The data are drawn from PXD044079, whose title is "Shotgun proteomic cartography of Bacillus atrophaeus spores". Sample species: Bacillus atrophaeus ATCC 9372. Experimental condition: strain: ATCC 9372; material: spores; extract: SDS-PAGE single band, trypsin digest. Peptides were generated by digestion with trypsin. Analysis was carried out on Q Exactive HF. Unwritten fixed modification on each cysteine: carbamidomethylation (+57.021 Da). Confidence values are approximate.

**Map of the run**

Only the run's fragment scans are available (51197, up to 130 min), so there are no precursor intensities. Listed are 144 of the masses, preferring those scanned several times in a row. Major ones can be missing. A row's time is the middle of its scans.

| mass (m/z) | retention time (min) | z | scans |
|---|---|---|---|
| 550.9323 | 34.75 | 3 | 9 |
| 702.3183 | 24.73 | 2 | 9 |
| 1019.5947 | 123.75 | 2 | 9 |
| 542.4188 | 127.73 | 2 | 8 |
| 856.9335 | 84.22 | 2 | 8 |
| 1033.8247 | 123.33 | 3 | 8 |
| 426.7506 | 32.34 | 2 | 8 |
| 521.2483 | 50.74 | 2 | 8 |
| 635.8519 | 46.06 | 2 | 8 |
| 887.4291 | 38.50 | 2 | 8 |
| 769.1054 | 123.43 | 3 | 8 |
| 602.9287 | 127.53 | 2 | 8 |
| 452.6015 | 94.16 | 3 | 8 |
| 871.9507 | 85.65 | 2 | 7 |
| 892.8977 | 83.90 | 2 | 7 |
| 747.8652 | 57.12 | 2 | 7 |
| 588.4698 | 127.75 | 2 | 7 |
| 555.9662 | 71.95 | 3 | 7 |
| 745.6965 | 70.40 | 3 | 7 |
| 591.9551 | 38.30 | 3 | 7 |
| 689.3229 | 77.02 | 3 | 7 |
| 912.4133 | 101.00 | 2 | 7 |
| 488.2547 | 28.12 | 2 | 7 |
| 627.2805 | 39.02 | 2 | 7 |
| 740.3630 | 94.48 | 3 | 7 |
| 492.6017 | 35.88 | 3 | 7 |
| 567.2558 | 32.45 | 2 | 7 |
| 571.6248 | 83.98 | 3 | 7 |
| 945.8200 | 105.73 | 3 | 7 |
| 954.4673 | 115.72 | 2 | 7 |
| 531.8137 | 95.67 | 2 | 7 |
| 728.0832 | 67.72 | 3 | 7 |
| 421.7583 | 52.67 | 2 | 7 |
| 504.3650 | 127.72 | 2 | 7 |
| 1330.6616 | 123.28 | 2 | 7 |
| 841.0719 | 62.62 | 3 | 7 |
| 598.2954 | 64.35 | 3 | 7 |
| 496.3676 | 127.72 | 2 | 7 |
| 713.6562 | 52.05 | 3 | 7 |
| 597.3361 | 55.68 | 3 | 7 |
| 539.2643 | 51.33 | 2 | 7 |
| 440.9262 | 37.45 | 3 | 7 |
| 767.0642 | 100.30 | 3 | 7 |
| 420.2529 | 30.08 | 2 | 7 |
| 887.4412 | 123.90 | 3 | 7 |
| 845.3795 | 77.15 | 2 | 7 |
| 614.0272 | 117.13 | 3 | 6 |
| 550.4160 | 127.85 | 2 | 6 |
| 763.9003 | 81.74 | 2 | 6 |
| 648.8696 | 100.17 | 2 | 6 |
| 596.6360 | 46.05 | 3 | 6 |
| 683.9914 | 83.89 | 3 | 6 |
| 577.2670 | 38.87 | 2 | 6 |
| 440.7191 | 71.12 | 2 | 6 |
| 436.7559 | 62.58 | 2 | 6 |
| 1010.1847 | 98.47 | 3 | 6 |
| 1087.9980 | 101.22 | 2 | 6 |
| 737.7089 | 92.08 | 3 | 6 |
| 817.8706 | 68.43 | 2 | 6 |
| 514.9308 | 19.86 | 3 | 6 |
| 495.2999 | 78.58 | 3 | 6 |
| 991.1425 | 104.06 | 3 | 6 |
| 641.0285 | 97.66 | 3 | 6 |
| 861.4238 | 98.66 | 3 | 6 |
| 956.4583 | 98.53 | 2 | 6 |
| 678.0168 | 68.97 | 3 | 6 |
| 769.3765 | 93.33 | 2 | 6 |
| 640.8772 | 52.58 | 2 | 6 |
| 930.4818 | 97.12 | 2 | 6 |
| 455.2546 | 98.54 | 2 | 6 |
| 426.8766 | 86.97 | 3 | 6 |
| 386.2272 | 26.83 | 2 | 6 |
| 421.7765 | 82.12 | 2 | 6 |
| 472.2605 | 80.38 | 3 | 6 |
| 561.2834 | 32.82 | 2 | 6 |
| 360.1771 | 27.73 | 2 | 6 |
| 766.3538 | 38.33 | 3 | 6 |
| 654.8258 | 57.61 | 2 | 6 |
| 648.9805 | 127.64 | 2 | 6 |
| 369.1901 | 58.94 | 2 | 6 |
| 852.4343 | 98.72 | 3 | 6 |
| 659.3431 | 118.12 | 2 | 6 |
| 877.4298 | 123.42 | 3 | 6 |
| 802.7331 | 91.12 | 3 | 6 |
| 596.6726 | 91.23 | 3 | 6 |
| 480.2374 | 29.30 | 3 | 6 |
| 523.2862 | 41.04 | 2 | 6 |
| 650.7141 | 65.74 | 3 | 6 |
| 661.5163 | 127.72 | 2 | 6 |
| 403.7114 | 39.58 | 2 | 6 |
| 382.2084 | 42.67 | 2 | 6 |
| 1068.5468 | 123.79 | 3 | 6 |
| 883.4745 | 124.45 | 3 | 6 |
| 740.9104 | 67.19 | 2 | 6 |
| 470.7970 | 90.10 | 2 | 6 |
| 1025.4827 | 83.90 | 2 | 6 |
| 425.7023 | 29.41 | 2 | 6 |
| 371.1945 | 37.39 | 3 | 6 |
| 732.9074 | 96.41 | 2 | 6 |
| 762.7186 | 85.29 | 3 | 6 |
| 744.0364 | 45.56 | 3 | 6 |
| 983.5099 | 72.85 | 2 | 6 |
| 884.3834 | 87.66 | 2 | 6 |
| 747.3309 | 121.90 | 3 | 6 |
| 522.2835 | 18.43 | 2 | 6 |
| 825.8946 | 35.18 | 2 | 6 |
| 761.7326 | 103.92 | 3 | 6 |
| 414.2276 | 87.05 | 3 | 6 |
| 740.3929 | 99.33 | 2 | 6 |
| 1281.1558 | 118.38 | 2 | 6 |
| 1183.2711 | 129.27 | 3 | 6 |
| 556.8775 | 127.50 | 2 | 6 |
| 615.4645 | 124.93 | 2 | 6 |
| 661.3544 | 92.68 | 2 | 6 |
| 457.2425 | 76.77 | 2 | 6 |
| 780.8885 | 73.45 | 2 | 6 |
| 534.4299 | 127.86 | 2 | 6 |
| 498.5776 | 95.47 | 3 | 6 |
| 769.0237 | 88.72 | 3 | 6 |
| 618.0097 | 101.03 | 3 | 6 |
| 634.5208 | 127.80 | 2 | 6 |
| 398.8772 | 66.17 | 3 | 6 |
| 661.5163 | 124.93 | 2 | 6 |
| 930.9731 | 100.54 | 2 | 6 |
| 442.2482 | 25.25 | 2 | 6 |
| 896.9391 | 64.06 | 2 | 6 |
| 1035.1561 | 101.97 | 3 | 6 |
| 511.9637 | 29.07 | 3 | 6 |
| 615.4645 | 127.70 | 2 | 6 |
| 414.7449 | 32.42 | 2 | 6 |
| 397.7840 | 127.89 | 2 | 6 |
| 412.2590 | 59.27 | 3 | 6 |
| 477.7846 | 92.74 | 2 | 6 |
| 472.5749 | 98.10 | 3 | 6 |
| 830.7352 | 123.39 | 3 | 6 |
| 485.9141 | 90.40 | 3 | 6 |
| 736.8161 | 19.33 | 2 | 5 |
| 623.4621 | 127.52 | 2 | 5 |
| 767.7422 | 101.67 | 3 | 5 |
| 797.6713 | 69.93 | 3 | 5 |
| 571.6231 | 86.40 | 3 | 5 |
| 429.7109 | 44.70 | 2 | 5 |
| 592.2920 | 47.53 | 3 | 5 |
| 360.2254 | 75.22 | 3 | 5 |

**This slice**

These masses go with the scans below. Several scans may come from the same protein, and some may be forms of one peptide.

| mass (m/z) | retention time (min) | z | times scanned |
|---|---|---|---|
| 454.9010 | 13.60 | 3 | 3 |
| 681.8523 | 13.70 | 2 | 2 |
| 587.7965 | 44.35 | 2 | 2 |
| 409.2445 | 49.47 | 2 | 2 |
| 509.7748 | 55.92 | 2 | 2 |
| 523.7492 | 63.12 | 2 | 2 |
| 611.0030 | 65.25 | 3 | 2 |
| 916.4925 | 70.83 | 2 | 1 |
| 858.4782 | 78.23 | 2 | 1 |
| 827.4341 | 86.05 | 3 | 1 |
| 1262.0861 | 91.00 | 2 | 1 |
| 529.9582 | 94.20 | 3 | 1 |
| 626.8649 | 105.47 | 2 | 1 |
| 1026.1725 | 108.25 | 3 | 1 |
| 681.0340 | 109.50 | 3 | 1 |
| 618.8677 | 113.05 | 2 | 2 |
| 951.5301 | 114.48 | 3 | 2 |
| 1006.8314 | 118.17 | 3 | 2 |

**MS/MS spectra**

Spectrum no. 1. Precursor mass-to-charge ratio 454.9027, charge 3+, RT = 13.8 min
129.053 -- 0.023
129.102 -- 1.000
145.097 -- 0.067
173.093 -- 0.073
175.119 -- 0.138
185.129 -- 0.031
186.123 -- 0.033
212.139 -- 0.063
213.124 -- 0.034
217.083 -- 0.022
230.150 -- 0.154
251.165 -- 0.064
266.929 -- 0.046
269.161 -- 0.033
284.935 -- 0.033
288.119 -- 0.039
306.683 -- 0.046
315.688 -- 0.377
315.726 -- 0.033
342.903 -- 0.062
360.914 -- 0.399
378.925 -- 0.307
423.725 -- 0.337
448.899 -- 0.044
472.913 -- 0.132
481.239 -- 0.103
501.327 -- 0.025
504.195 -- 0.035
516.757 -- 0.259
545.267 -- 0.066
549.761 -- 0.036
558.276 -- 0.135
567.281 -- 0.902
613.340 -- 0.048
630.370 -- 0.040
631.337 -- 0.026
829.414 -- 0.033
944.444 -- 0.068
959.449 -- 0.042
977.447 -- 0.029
Peak identities: 175.119 is y1; 501.327 is y4; 251.165 is y4²⁺; 630.370 is y5; 315.688 is y5²⁺; 423.725 is y7²⁺; 481.239 is y8²⁺; 516.757 is y9²⁺; 567.281 is y10²⁺; 230.150 is b2; 613.340 is y5-NH3; 306.683 is y5-H2O²⁺; 829.414 is y7-NH3; 944.444 is y8-NH3; 558.276 is y10-H2O²⁺; 212.139 is b2-H2O; 213.124 is b2-NH3; 448.899 is p-H2O³⁺; 145.097 is internal-TA-CO; 173.093 is internal-TA; 217.083 is internal-DT; 288.119 is internal-TAD
ID: TKTADTDEGLRR - near certain, 99%
Protein: acetyl-CoA C-acetyltransferase (BATR1942_10390, A0ABM5LYN8)

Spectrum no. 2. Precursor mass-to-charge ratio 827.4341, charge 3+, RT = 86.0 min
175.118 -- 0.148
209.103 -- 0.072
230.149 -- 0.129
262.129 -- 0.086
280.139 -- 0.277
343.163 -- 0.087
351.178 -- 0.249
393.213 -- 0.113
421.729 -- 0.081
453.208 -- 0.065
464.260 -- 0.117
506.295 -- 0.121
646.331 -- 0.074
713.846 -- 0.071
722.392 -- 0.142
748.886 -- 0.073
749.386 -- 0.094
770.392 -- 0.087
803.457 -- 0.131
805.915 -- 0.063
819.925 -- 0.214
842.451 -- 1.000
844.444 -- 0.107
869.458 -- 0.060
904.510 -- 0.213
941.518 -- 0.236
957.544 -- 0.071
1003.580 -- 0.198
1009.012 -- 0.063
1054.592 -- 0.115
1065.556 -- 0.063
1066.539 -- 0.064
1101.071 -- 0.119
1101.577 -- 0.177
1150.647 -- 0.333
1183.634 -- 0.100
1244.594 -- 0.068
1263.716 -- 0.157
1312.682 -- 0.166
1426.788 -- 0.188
Peak identities: 175.118 is y1; 646.331 is y5; 842.451 is y7; 421.729 is y7²⁺; 941.518 is y8; 1054.592 is y9; 1183.634 is y10; 1312.682 is y11; 1009.012 is y17²⁺; 1065.556 is y18²⁺; 1101.071 is y19²⁺; 280.139 is b3; 351.178 is b4; 464.260 is b5; 713.846 is b13²⁺; 770.392 is b14²⁺; 819.925 is b15²⁺; 262.129 is b3-H2O; 209.103 is internal-AH; 1101.577 is y19²⁺ M+1
ID: AAHAIDEGKFKEEIVPVAWVDR - very likely, 90%
Protein: acetyl-CoA C-acetyltransferase (BATR1942_10390, A0ABM5LYN8)

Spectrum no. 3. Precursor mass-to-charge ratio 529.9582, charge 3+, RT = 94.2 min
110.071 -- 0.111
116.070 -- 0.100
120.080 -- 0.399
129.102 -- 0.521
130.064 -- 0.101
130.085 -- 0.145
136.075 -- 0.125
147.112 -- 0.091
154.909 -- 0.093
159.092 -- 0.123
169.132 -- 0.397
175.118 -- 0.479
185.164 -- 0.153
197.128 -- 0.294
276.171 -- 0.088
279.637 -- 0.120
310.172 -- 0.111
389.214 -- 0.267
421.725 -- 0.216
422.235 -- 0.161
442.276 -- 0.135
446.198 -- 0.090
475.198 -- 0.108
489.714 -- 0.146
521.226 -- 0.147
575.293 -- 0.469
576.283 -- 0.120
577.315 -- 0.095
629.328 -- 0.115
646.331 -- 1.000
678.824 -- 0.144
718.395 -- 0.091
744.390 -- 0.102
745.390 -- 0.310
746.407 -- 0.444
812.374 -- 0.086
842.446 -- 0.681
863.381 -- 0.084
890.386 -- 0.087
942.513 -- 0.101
Against scan 2, this peptide measures about 892.43 Da lighter. Recurring here: scan 2's y1, y5, y7 and y7²⁺.
Peak identities: 175.118 is y1; 389.214 is y3; 575.293 is y4; 646.331 is y5; 745.390 is y6; 842.446 is y7; 421.725 is y7²⁺; 276.171 is b2; 746.407 is b6; 422.235 is b7²⁺; 942.513 is b8; 279.637 is y4-NH3²⁺; 629.328 is b5-H2O; 169.132 is internal-VP-CO; 197.128 is internal-VP; 120.080 is Imm-F; 159.092 is Imm-W
ID: FKEEIVPVAWVDR - near certain, 99%
Protein: acetyl-CoA C-acetyltransferase (BATR1942_10390, A0ABM5LYN8)

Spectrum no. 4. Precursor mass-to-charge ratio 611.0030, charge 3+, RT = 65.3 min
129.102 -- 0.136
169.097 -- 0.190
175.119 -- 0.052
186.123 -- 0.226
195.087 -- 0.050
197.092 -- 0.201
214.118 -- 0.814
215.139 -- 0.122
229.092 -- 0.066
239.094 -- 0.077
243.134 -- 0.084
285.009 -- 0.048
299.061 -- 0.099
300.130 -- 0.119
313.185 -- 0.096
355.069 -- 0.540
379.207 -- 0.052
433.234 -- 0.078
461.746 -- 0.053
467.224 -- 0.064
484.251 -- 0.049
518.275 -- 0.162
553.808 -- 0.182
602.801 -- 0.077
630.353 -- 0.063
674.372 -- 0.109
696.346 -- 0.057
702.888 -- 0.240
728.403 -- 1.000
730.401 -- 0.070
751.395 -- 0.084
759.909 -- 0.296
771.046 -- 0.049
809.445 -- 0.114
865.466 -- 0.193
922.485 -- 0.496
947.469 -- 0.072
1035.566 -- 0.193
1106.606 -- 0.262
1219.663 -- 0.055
Peak identities: 175.119 is y1; 728.403 is y8; 865.466 is y9; 433.234 is y9²⁺; 922.485 is y10; 461.746 is y10²⁺; 1035.566 is y11; 1106.606 is y12; 553.808 is y12²⁺; 674.372 is y15²⁺; 702.888 is y16²⁺; 759.909 is y17²⁺; 809.445 is y18²⁺; 214.118 is b2; 313.185 is b3; 484.251 is b5; 751.395 is y17-NH3²⁺; 197.092 is b2-NH3; 467.224 is b5-NH3; 186.123 is a2; 195.087 is internal-GH; 229.092 is internal-NGG; 300.130 is internal-NGGA; 379.207 is internal-ALGH
ID: VNVNGGAIALGHPIGASGAR - near certain, 99%
Protein: acetyl-CoA C-acetyltransferase (BATR1942_10390, A0ABM5LYN8)

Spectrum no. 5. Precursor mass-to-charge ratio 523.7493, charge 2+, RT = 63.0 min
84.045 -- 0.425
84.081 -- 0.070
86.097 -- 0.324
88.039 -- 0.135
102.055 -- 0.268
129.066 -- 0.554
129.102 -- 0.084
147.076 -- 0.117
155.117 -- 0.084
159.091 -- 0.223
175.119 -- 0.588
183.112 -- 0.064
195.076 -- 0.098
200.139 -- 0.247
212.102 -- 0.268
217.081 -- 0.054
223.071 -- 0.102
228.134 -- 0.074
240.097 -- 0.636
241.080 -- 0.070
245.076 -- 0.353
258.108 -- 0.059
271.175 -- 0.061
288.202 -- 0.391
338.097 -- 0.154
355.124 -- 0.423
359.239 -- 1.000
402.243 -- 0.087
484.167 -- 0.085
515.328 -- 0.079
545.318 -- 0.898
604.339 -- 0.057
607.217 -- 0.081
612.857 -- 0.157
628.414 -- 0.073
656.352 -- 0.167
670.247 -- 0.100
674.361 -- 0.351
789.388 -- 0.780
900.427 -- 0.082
Peak identities: 175.119 is y1; 288.202 is y2; 359.239 is y3; 545.318 is y4; 674.361 is y5; 789.388 is y6; 258.108 is b2; 271.175 is y2-NH3; 656.352 is y5-H2O; 900.427 is y7-NH3; 240.097 is b2-H2O; 241.080 is b2-NH3; 355.124 is b3-H2O; 484.167 is b4-H2O; 670.247 is b5-H2O; 102.055 is a1; 217.081 is internal-DE-CO; 245.076 is internal-DE; 84.045 is Imm-E-H2O; 86.097 is Imm-L/I; 88.039 is Imm-D; 159.091 is Imm-W
ID: EQDEWALR - near certain, 99%
Protein: acetyl-CoA C-acetyltransferase (BATR1942_10390, A0ABM5LYN8)

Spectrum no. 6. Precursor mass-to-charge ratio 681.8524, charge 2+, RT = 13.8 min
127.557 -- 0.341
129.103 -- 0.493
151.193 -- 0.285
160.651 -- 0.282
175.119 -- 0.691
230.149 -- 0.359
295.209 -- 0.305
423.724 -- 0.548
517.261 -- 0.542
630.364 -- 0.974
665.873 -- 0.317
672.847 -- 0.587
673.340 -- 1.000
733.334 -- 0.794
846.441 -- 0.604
The same neutral mass as scan 1, in a different charge state and at about the same time. Recurring here: scan 1's b2, y1, y5 and y7²⁺.
Peak identities: 175.119 is y1; 630.364 is y5; 846.441 is y7; 423.724 is y7²⁺; 230.149 is b2; 517.261 is b5; 733.334 is b7; 672.847 is p-H2O²⁺; 673.340 is p-NH3²⁺
ID: TKTADTDEGLRR - very likely, 90%
Protein: acetyl-CoA C-acetyltransferase (BATR1942_10390, A0ABM5LYN8)

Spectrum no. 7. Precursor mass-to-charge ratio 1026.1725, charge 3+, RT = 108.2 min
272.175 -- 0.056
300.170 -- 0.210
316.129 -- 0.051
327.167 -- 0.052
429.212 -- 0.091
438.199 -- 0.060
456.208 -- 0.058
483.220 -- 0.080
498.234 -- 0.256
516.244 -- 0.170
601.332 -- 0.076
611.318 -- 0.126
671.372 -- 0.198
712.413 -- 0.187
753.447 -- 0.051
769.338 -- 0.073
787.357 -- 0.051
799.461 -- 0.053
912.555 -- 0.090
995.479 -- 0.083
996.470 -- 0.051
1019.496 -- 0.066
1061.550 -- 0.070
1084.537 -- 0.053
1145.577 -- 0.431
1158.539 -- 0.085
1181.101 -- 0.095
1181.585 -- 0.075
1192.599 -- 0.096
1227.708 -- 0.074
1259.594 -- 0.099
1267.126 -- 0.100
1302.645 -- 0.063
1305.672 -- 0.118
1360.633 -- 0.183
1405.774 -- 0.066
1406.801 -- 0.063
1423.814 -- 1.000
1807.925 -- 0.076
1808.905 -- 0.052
Peak identities: 1061.550 is y10; 1192.599 is y11; 1305.672 is y12; 1807.925 is y18; 1145.577 is y23²⁺; 1181.101 is y24²⁺; 787.357 is b9; 456.208 is b5-H2O; 769.338 is b9-H2O; 483.220 is internal-PGVND
ID: EGSVTAGNAPGVNDGAGAFVLMSEEKAAELGK - toss-up, 60%; else none of these - toss-up, 40%
Protein: acetyl-CoA C-acetyltransferase (BATR1942_10390, A0ABM5LYN8), if the peptide is right

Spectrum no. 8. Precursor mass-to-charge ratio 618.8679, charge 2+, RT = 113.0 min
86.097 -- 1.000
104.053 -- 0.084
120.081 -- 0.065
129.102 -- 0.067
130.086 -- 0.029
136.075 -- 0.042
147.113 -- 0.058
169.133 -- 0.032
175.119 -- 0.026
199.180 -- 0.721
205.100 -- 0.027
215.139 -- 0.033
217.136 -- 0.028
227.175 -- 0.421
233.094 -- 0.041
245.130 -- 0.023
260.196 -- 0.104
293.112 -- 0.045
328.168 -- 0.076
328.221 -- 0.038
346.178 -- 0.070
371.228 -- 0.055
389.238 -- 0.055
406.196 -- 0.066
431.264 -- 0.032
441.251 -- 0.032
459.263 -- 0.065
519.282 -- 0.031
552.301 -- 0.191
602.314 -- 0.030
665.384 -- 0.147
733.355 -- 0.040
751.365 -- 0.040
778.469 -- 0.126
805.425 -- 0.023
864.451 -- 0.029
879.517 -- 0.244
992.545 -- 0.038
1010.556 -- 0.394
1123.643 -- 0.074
Peak identities: 147.113 is y1; 260.196 is y2; 389.238 is y3; 552.301 is y4; 665.384 is y5; 778.469 is y6; 879.517 is y7; 1010.556 is y8; 1123.643 is y9; 227.175 is b2; 459.263 is b4; 129.102 is y1-H2O; 130.086 is y1-NH3; 371.228 is y3-H2O; 992.545 is y8-H2O; 441.251 is b4-H2O; 199.180 is a2; 205.100 is internal-MT-CO; 215.139 is internal-TL; 217.136 is internal-LM-CO; 233.094 is internal-MT; 245.130 is internal-LM; 293.112 is internal-YE; 328.168 is internal-LMT-H2O; 328.221 is internal-TLI; 346.178 is internal-LMT; 406.196 is internal-IYE; 519.282 is internal-LIYE; 86.097 is Imm-L/I; 104.053 is Imm-M; 136.075 is Imm-Y
ID: ILMTLIYELK - near certain, 99%
Protein: acetyl-CoA C-acetyltransferase (BATR1942_10390, A0ABM5LYN8)

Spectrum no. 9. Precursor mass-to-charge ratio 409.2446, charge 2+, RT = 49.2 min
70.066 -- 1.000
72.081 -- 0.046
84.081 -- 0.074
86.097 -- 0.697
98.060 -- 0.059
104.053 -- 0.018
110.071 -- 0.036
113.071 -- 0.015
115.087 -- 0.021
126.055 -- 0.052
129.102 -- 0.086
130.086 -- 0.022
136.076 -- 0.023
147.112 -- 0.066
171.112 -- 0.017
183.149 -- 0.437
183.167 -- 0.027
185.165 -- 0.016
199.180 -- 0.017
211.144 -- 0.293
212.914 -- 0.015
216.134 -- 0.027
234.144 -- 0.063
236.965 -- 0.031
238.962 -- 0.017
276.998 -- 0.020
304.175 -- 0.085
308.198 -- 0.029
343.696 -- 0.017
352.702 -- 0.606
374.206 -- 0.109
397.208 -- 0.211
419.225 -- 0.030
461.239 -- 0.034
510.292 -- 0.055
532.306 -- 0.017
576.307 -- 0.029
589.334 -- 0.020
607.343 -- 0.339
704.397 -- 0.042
Peak identities: 147.112 is y1; 234.144 is y2; 397.208 is y3; 510.292 is y4; 607.343 is y5; 304.175 is y5²⁺; 704.397 is y6; 352.702 is y6²⁺; 211.144 is b2; 308.198 is b3; 129.102 is y1-H2O; 130.086 is y1-NH3; 216.134 is y2-H2O; 589.334 is y5-H2O; 343.696 is y6-H2O²⁺; 183.149 is a2; 374.206 is internal-PIY; 461.239 is internal-PIYS; 70.066 is Imm-P; 84.081 is Imm-K-NH3; 86.097 is Imm-L/I; 136.076 is Imm-Y
ID: LPPIYSK - near certain, 99%
Protein: acetyl-CoA C-acetyltransferase (BATR1942_10390, A0ABM5LYN8)

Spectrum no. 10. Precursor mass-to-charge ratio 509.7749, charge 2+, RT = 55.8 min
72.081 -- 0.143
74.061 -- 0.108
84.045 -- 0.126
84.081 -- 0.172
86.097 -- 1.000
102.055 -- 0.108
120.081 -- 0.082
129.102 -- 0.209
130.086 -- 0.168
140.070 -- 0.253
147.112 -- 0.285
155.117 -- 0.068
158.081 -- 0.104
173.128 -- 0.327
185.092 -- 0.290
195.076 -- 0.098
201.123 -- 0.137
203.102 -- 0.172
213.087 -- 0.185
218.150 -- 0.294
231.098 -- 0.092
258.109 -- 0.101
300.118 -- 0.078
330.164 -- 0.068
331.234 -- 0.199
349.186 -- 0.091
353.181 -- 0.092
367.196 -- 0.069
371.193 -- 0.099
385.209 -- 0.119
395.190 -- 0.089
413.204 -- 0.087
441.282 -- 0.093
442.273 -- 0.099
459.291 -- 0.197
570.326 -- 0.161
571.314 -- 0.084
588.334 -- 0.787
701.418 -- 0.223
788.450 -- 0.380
Peak identities: 147.112 is y1; 218.150 is y2; 331.234 is y3; 459.291 is y4; 588.334 is y5; 701.418 is y6; 788.450 is y7; 231.098 is b2; 129.102 is y1-H2O; 130.086 is y1-NH3; 201.123 is y2-NH3; 441.282 is y4-H2O; 570.326 is y5-H2O; 571.314 is y5-NH3; 213.087 is b2-H2O; 300.118 is b3-H2O; 413.204 is b4-H2O; 102.055 is a1; 203.102 is a2; 258.109 is internal-EQ; 330.164 is internal-SLE; 353.181 is internal-LEQ-H2O; 371.193 is internal-LEQ; 74.061 is Imm-T; 84.045 is Imm-E-H2O; 84.081 is Imm-K-NH3; 86.097 is Imm-L/I
ID: ETSLEQLAK - near certain, 99%
Protein: acetyl-CoA C-acetyltransferase (BATR1942_10390, A0ABM5LYN8)

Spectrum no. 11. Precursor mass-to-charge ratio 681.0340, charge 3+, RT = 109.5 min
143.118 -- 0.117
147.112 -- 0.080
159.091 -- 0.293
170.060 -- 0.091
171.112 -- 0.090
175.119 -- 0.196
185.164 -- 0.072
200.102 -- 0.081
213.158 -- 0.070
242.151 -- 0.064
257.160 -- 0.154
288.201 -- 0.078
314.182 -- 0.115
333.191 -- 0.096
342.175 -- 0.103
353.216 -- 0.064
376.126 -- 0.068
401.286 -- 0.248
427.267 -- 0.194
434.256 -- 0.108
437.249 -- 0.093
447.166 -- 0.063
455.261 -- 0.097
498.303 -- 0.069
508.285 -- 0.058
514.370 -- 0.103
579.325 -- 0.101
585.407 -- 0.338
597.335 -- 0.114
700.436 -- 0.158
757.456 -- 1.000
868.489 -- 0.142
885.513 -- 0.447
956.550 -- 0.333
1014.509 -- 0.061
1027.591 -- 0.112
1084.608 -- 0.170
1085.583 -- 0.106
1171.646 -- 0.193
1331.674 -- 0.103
Peak identities: 175.119 is y1; 288.201 is y2; 401.286 is y3; 514.370 is y4; 585.407 is y5; 700.436 is y6; 757.456 is y7; 885.513 is y8; 956.550 is y9; 1027.591 is y10; 1084.608 is y11; 1171.646 is y12; 1331.674 is y13; 342.175 is b5; 455.261 is b6; 597.335 is b8; 1014.509 is b12; 868.489 is y8-NH3; 434.256 is y8-H2O²⁺; 437.249 is b6-H2O; 508.285 is b7-H2O; 579.325 is b8-H2O; 314.182 is a5; 427.267 is a6; 143.118 is internal-GL-CO; 171.112 is internal-GL; 200.102 is internal-AQ; 242.151 is internal-GIA; 376.126 is internal-CSGA
ID: GGGLGIAAICSGAAQGDAILIR - near certain, 99%
Protein: acetyl-CoA C-acetyltransferase (BATR1942_10390, A0ABM5LYN8)

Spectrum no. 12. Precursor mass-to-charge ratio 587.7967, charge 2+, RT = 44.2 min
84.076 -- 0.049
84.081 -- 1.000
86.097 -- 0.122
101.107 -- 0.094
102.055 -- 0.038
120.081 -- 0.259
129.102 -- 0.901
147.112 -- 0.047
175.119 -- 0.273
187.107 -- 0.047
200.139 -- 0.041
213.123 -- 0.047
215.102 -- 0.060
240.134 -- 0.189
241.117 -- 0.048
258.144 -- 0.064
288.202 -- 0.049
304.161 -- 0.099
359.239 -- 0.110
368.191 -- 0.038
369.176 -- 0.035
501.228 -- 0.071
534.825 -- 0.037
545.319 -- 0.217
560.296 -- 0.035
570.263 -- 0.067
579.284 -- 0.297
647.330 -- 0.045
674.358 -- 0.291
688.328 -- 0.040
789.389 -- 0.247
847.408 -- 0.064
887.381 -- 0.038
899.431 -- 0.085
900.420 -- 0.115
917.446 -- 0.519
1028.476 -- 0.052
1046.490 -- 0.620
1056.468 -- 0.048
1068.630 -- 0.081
Against scan 5, this peptide measures about 128.09 Da heavier. The peaks in common include that scan's y1, y2, y3, y4, y5 and y6.
Peak identities: 175.119 is y1; 288.202 is y2; 359.239 is y3; 545.319 is y4; 674.358 is y5; 789.389 is y6; 917.446 is y7; 1046.490 is y8; 258.144 is b2; 501.228 is b4; 887.381 is b7; 899.431 is y7-H2O; 900.420 is y7-NH3; 1028.476 is y8-H2O; 240.134 is b2-H2O; 241.117 is b2-NH3; 368.191 is b3-H2O; 369.176 is b3-NH3; 101.107 is a1; 579.284 is p-NH3²⁺; 84.081 is Imm-K-NH3; 86.097 is Imm-L/I; 102.055 is Imm-E
ID: KEQDEWALR - near certain, 99%
Protein: acetyl-CoA C-acetyltransferase (BATR1942_10390, A0ABM5LYN8)

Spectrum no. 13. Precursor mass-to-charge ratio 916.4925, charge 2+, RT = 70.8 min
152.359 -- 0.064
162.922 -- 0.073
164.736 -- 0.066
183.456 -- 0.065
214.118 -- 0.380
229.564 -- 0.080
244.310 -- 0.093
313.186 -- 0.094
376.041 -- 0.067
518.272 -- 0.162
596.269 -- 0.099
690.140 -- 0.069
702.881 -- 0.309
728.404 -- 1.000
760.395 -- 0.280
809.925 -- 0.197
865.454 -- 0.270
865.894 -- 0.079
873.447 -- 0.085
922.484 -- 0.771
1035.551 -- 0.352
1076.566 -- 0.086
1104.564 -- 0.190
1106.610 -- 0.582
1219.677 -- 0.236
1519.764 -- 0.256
Against scan 4, this peptide measures about 0.98 Da heavier. Shared peaks include that scan's b2, b3, y8, y9, y10, y11, y12 and y16²⁺. Moved by the same mass, divided by the ion's charge: scan 4's y17²⁺ to 760.395, y18²⁺ to 809.925.
Peak identities: 518.272 is y6; 728.404 is y8; 865.454 is y9; 922.484 is y10; 1035.551 is y11; 1106.610 is y12; 1219.677 is y13; 702.881 is y16²⁺; 1519.764 is y17; 760.395 is y17²⁺; 809.925 is y18²⁺; 214.118 is b2; 313.186 is b3; 1104.564 is b12; 596.269 is b7-NH3
ID: VNVN[Deamidated]GGAIALGHPIGASGAR - near certain, 99%
Protein: acetyl-CoA C-acetyltransferase (BATR1942_10390, A0ABM5LYN8)

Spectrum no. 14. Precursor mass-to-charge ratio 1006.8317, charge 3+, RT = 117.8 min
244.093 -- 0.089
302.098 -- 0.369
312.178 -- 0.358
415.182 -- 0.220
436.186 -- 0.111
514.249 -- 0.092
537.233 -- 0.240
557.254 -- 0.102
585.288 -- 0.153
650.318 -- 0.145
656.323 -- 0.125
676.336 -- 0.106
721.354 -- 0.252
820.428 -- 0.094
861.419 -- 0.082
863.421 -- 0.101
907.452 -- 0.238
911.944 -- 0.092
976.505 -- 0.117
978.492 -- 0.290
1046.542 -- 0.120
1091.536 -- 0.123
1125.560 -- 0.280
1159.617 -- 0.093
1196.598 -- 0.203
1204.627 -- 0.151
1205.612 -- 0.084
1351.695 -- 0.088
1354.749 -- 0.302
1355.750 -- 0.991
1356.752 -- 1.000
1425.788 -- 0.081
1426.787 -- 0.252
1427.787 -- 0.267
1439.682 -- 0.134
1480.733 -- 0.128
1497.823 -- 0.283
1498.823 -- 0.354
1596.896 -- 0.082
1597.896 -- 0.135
Peak identities: 436.186 is y3; 537.233 is y4; 650.318 is y5; 721.354 is y6; 820.428 is y7; 907.452 is y8; 978.492 is y9; 1125.560 is y10; 1196.598 is y11; 1439.682 is y13; 863.421 is b8; 976.505 is b9; 1091.536 is b10; 1204.627 is b11; 1351.695 is b12; 1480.733 is b13; 911.944 is b16²⁺
ID: KTGFSVQDIDLFEVNEAFASVALTCEK - near certain, 99%
Protein: acetyl-CoA C-acetyltransferase (BATR1942_10390, A0ABM5LYN8)
Likely co-fragmented peptide: DGEIVAAPVLALSLSFDHR (2+), giving 302.098 is b3; 312.178 is y2; 415.182 is b4; 514.249 is b5; 585.288 is b6; 656.323 is b7; 861.419 is y7; 1354.749 is y12; 1425.788 is y13

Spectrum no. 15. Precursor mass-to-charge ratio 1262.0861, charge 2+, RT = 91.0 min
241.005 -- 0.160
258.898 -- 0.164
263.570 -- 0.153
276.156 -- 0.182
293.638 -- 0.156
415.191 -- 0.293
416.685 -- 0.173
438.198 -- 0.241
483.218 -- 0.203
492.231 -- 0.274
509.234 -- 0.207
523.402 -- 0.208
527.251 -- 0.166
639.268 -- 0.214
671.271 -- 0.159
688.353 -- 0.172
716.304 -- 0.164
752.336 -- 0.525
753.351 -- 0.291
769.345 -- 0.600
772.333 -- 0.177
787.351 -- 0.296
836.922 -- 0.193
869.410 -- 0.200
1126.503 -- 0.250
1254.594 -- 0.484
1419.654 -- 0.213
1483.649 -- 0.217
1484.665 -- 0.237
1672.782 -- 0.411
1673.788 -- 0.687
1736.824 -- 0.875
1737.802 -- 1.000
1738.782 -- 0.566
Peak identities: 276.156 is y2; 492.231 is y4; 639.268 is y5; 752.336 is y6; 1254.594 is y12; 1483.649 is y14; 1736.824 is y17; 787.351 is b9; 1672.782 is b19; 688.353 is y6-CH4SO; 527.251 is b6-H2O; 769.345 is b9-H2O; 483.218 is internal-PGVND; 1484.665 is y14 M+1; 1673.788 is b19 M+1
ID: EGSVTAGNAPGVNDGAGAFVLM[Oxidation]SEEK - very likely, 90%
Protein: acetyl-CoA C-acetyltransferase (BATR1942_10390, A0ABM5LYN8)

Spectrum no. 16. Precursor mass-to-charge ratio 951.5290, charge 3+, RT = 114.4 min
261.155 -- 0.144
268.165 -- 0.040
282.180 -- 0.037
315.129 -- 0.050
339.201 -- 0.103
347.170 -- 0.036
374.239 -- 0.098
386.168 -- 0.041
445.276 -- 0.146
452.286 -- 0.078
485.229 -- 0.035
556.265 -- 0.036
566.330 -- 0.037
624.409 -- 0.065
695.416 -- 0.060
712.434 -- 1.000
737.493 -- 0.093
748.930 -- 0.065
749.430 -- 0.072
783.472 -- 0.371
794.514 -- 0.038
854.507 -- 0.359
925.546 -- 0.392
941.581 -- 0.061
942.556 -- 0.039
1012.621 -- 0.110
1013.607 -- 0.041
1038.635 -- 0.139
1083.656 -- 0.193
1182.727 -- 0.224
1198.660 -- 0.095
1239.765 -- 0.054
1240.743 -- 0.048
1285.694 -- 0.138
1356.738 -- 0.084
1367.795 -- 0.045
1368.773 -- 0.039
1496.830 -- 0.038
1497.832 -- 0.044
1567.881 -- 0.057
Peak identities: 261.155 is y2; 374.239 is y3; 445.276 is y4; 712.434 is y7; 783.472 is y8; 854.507 is y9; 925.546 is y10; 1038.635 is y11; 1198.660 is y12; 1285.694 is y13; 1356.738 is y14; 624.409 is b6; 737.493 is b7; 794.514 is b8; 941.581 is b9; 1012.621 is b10; 1083.656 is b11; 1182.727 is b12; 1367.795 is b14; 748.930 is b15²⁺; 1567.881 is b16; 695.416 is y7-NH3; 268.165 is internal-PGL; 282.180 is internal-PLA; 315.129 is internal-GQE; 339.201 is internal-APGL; 347.170 is internal-GFAA; 386.168 is internal-GQEA; 452.286 is internal-PGLAI; 566.330 is internal-PGLAIN; 749.430 is b15²⁺ M+1
ID: KPLATILGFAAVGQEASCLAAAPGLAINK - near certain, 99%
Protein: acetyl-CoA C-acetyltransferase (BATR1942_10390, A0ABM5LYN8)

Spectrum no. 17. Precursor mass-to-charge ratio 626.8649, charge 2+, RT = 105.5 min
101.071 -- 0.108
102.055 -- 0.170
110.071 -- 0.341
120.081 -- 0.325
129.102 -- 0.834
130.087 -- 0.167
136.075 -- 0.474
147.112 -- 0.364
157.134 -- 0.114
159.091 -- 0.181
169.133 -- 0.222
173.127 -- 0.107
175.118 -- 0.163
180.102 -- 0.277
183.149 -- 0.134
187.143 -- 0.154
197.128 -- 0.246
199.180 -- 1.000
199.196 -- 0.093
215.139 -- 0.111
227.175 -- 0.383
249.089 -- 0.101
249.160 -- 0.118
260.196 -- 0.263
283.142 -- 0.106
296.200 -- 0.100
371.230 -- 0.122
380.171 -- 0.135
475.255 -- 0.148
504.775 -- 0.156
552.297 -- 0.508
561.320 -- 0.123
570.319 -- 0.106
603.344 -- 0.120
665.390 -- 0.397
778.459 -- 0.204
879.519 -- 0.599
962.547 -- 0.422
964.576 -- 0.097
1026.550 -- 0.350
Relative to scan 8, the neutral mass is about 15.99 Da heavier. The peaks in common include scan 8's b2, y1, y2, y4, y5, y6 and y7. Moved by the same mass: that scan's b4 to 475.255, y8 to 1026.550.
Peak identities: 147.112 is y1; 260.196 is y2; 552.297 is y4; 665.390 is y5; 778.459 is y6; 879.519 is y7; 1026.550 is y8; 570.319 is y9²⁺; 227.175 is b2; 475.255 is b4; 129.102 is y1-H2O; 130.087 is y1-NH3; 371.230 is y3-H2O; 962.547 is y8-CH4SO; 504.775 is y8-H2O²⁺; 561.320 is y9-H2O²⁺; 199.180 is a2; 187.143 is internal-TL-CO; 197.128 is internal-TL-H2O; 215.139 is internal-TL; 249.089 is internal-M[Oxidation]T; 102.055 is Imm-E; 136.075 is Imm-Y
ID: ILM[Oxidation]TLIYELK - near certain, 99%
Protein: acetyl-CoA C-acetyltransferase (BATR1942_10390, A0ABM5LYN8)

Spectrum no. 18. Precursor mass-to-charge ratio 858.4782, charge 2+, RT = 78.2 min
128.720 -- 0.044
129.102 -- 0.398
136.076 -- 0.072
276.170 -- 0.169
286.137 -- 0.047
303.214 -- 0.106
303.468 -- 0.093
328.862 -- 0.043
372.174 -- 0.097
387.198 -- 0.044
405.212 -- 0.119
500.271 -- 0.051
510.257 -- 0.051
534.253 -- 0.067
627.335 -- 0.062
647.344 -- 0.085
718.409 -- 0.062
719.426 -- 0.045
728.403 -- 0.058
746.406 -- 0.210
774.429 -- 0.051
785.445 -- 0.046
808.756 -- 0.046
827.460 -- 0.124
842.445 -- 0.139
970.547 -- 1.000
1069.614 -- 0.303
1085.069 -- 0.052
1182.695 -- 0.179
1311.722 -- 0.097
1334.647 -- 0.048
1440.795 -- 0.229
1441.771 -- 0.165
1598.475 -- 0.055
Relative to scan 3, the neutral mass is about 128.09 Da heavier. Shared peaks include scan 3's b2 and b6. Shifted by that mass: scan 3's y1 to 303.214 (y2 here), y5 to 774.429 (y6 here), y7 to 970.547 (y8 here).
Peak identities: 303.214 is y2; 774.429 is y6; 970.547 is y8; 1069.614 is y9; 1182.695 is y10; 1440.795 is y12; 276.170 is b2; 405.212 is b3; 534.253 is b4; 647.344 is b5; 746.406 is b6; 129.102 is y1-H2O; 387.198 is b3-H2O; 728.403 is b6-H2O; 718.409 is a6; 372.174 is internal-EEI; 500.271 is internal-KEEI
ID: FKEEIVPVAWVDRK - near certain, 99%
Protein: acetyl-CoA C-acetyltransferase (BATR1942_10390, A0ABM5LYN8)

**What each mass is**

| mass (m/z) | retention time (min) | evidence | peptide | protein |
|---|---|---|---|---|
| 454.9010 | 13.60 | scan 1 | TKTADTDEGLRR | acetyl-CoA C-acetyltransferase (A0ABM5LYN8) |
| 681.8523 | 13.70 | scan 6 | TKTADTDEGLRR | acetyl-CoA C-acetyltransferase (A0ABM5LYN8) |
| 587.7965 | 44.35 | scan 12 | KEQDEWALR | acetyl-CoA C-acetyltransferase (A0ABM5LYN8) |
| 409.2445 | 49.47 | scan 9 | LPPIYSK | acetyl-CoA C-acetyltransferase (A0ABM5LYN8) |
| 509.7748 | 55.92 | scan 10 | ETSLEQLAK | acetyl-CoA C-acetyltransferase (A0ABM5LYN8) |
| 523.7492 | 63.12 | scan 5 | EQDEWALR | acetyl-CoA C-acetyltransferase (A0ABM5LYN8) |
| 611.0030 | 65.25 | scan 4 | VNVNGGAIALGHPIGASGAR | acetyl-CoA C-acetyltransferase (A0ABM5LYN8) |
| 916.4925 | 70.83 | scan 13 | VNVN[Deamidated]GGAIALGHPIGASGAR | acetyl-CoA C-acetyltransferase (A0ABM5LYN8) |
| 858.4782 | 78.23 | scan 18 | FKEEIVPVAWVDRK | acetyl-CoA C-acetyltransferase (A0ABM5LYN8) |
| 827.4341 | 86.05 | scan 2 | AAHAIDEGKFKEEIVPVAWVDR | acetyl-CoA C-acetyltransferase (A0ABM5LYN8) |
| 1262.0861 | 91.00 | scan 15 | EGSVTAGNAPGVNDGAGAFVLM[Oxidation]SEEK | acetyl-CoA C-acetyltransferase (A0ABM5LYN8) |
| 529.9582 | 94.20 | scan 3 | FKEEIVPVAWVDR | acetyl-CoA C-acetyltransferase (A0ABM5LYN8) |
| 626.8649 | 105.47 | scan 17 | ILM[Oxidation]TLIYELK | acetyl-CoA C-acetyltransferase (A0ABM5LYN8) |
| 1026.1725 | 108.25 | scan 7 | EGSVTAGNAPGVNDGAGAFVLMSEEKAAELGK (uncertain) | acetyl-CoA C-acetyltransferase (A0ABM5LYN8), if the peptide is right |
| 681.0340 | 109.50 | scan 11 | GGGLGIAAICSGAAQGDAILIR | acetyl-CoA C-acetyltransferase (A0ABM5LYN8) |
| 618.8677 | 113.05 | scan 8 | ILMTLIYELK | acetyl-CoA C-acetyltransferase (A0ABM5LYN8) |
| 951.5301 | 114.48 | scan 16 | KPLATILGFAAVGQEASCLAAAPGLAINK | acetyl-CoA C-acetyltransferase (A0ABM5LYN8) |
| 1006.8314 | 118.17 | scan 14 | KTGFSVQDIDLFEVNEAFASVALTCEK | acetyl-CoA C-acetyltransferase (A0ABM5LYN8) |

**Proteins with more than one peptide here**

- Scans 1, 2, 3, 4, 5, 6, 8, 9, 10, 11, 12, 13, 14, 15, 16, 17 and 18: 14 peptides of acetyl-CoA C-acetyltransferase (BATR1942_10390, A0ABM5LYN8). These scans cover residues 173-181, 186-208, 211-264, 271-299, 303-329, 338-367 and 370-391 of its 393 residues. Scan 7 may belong here too.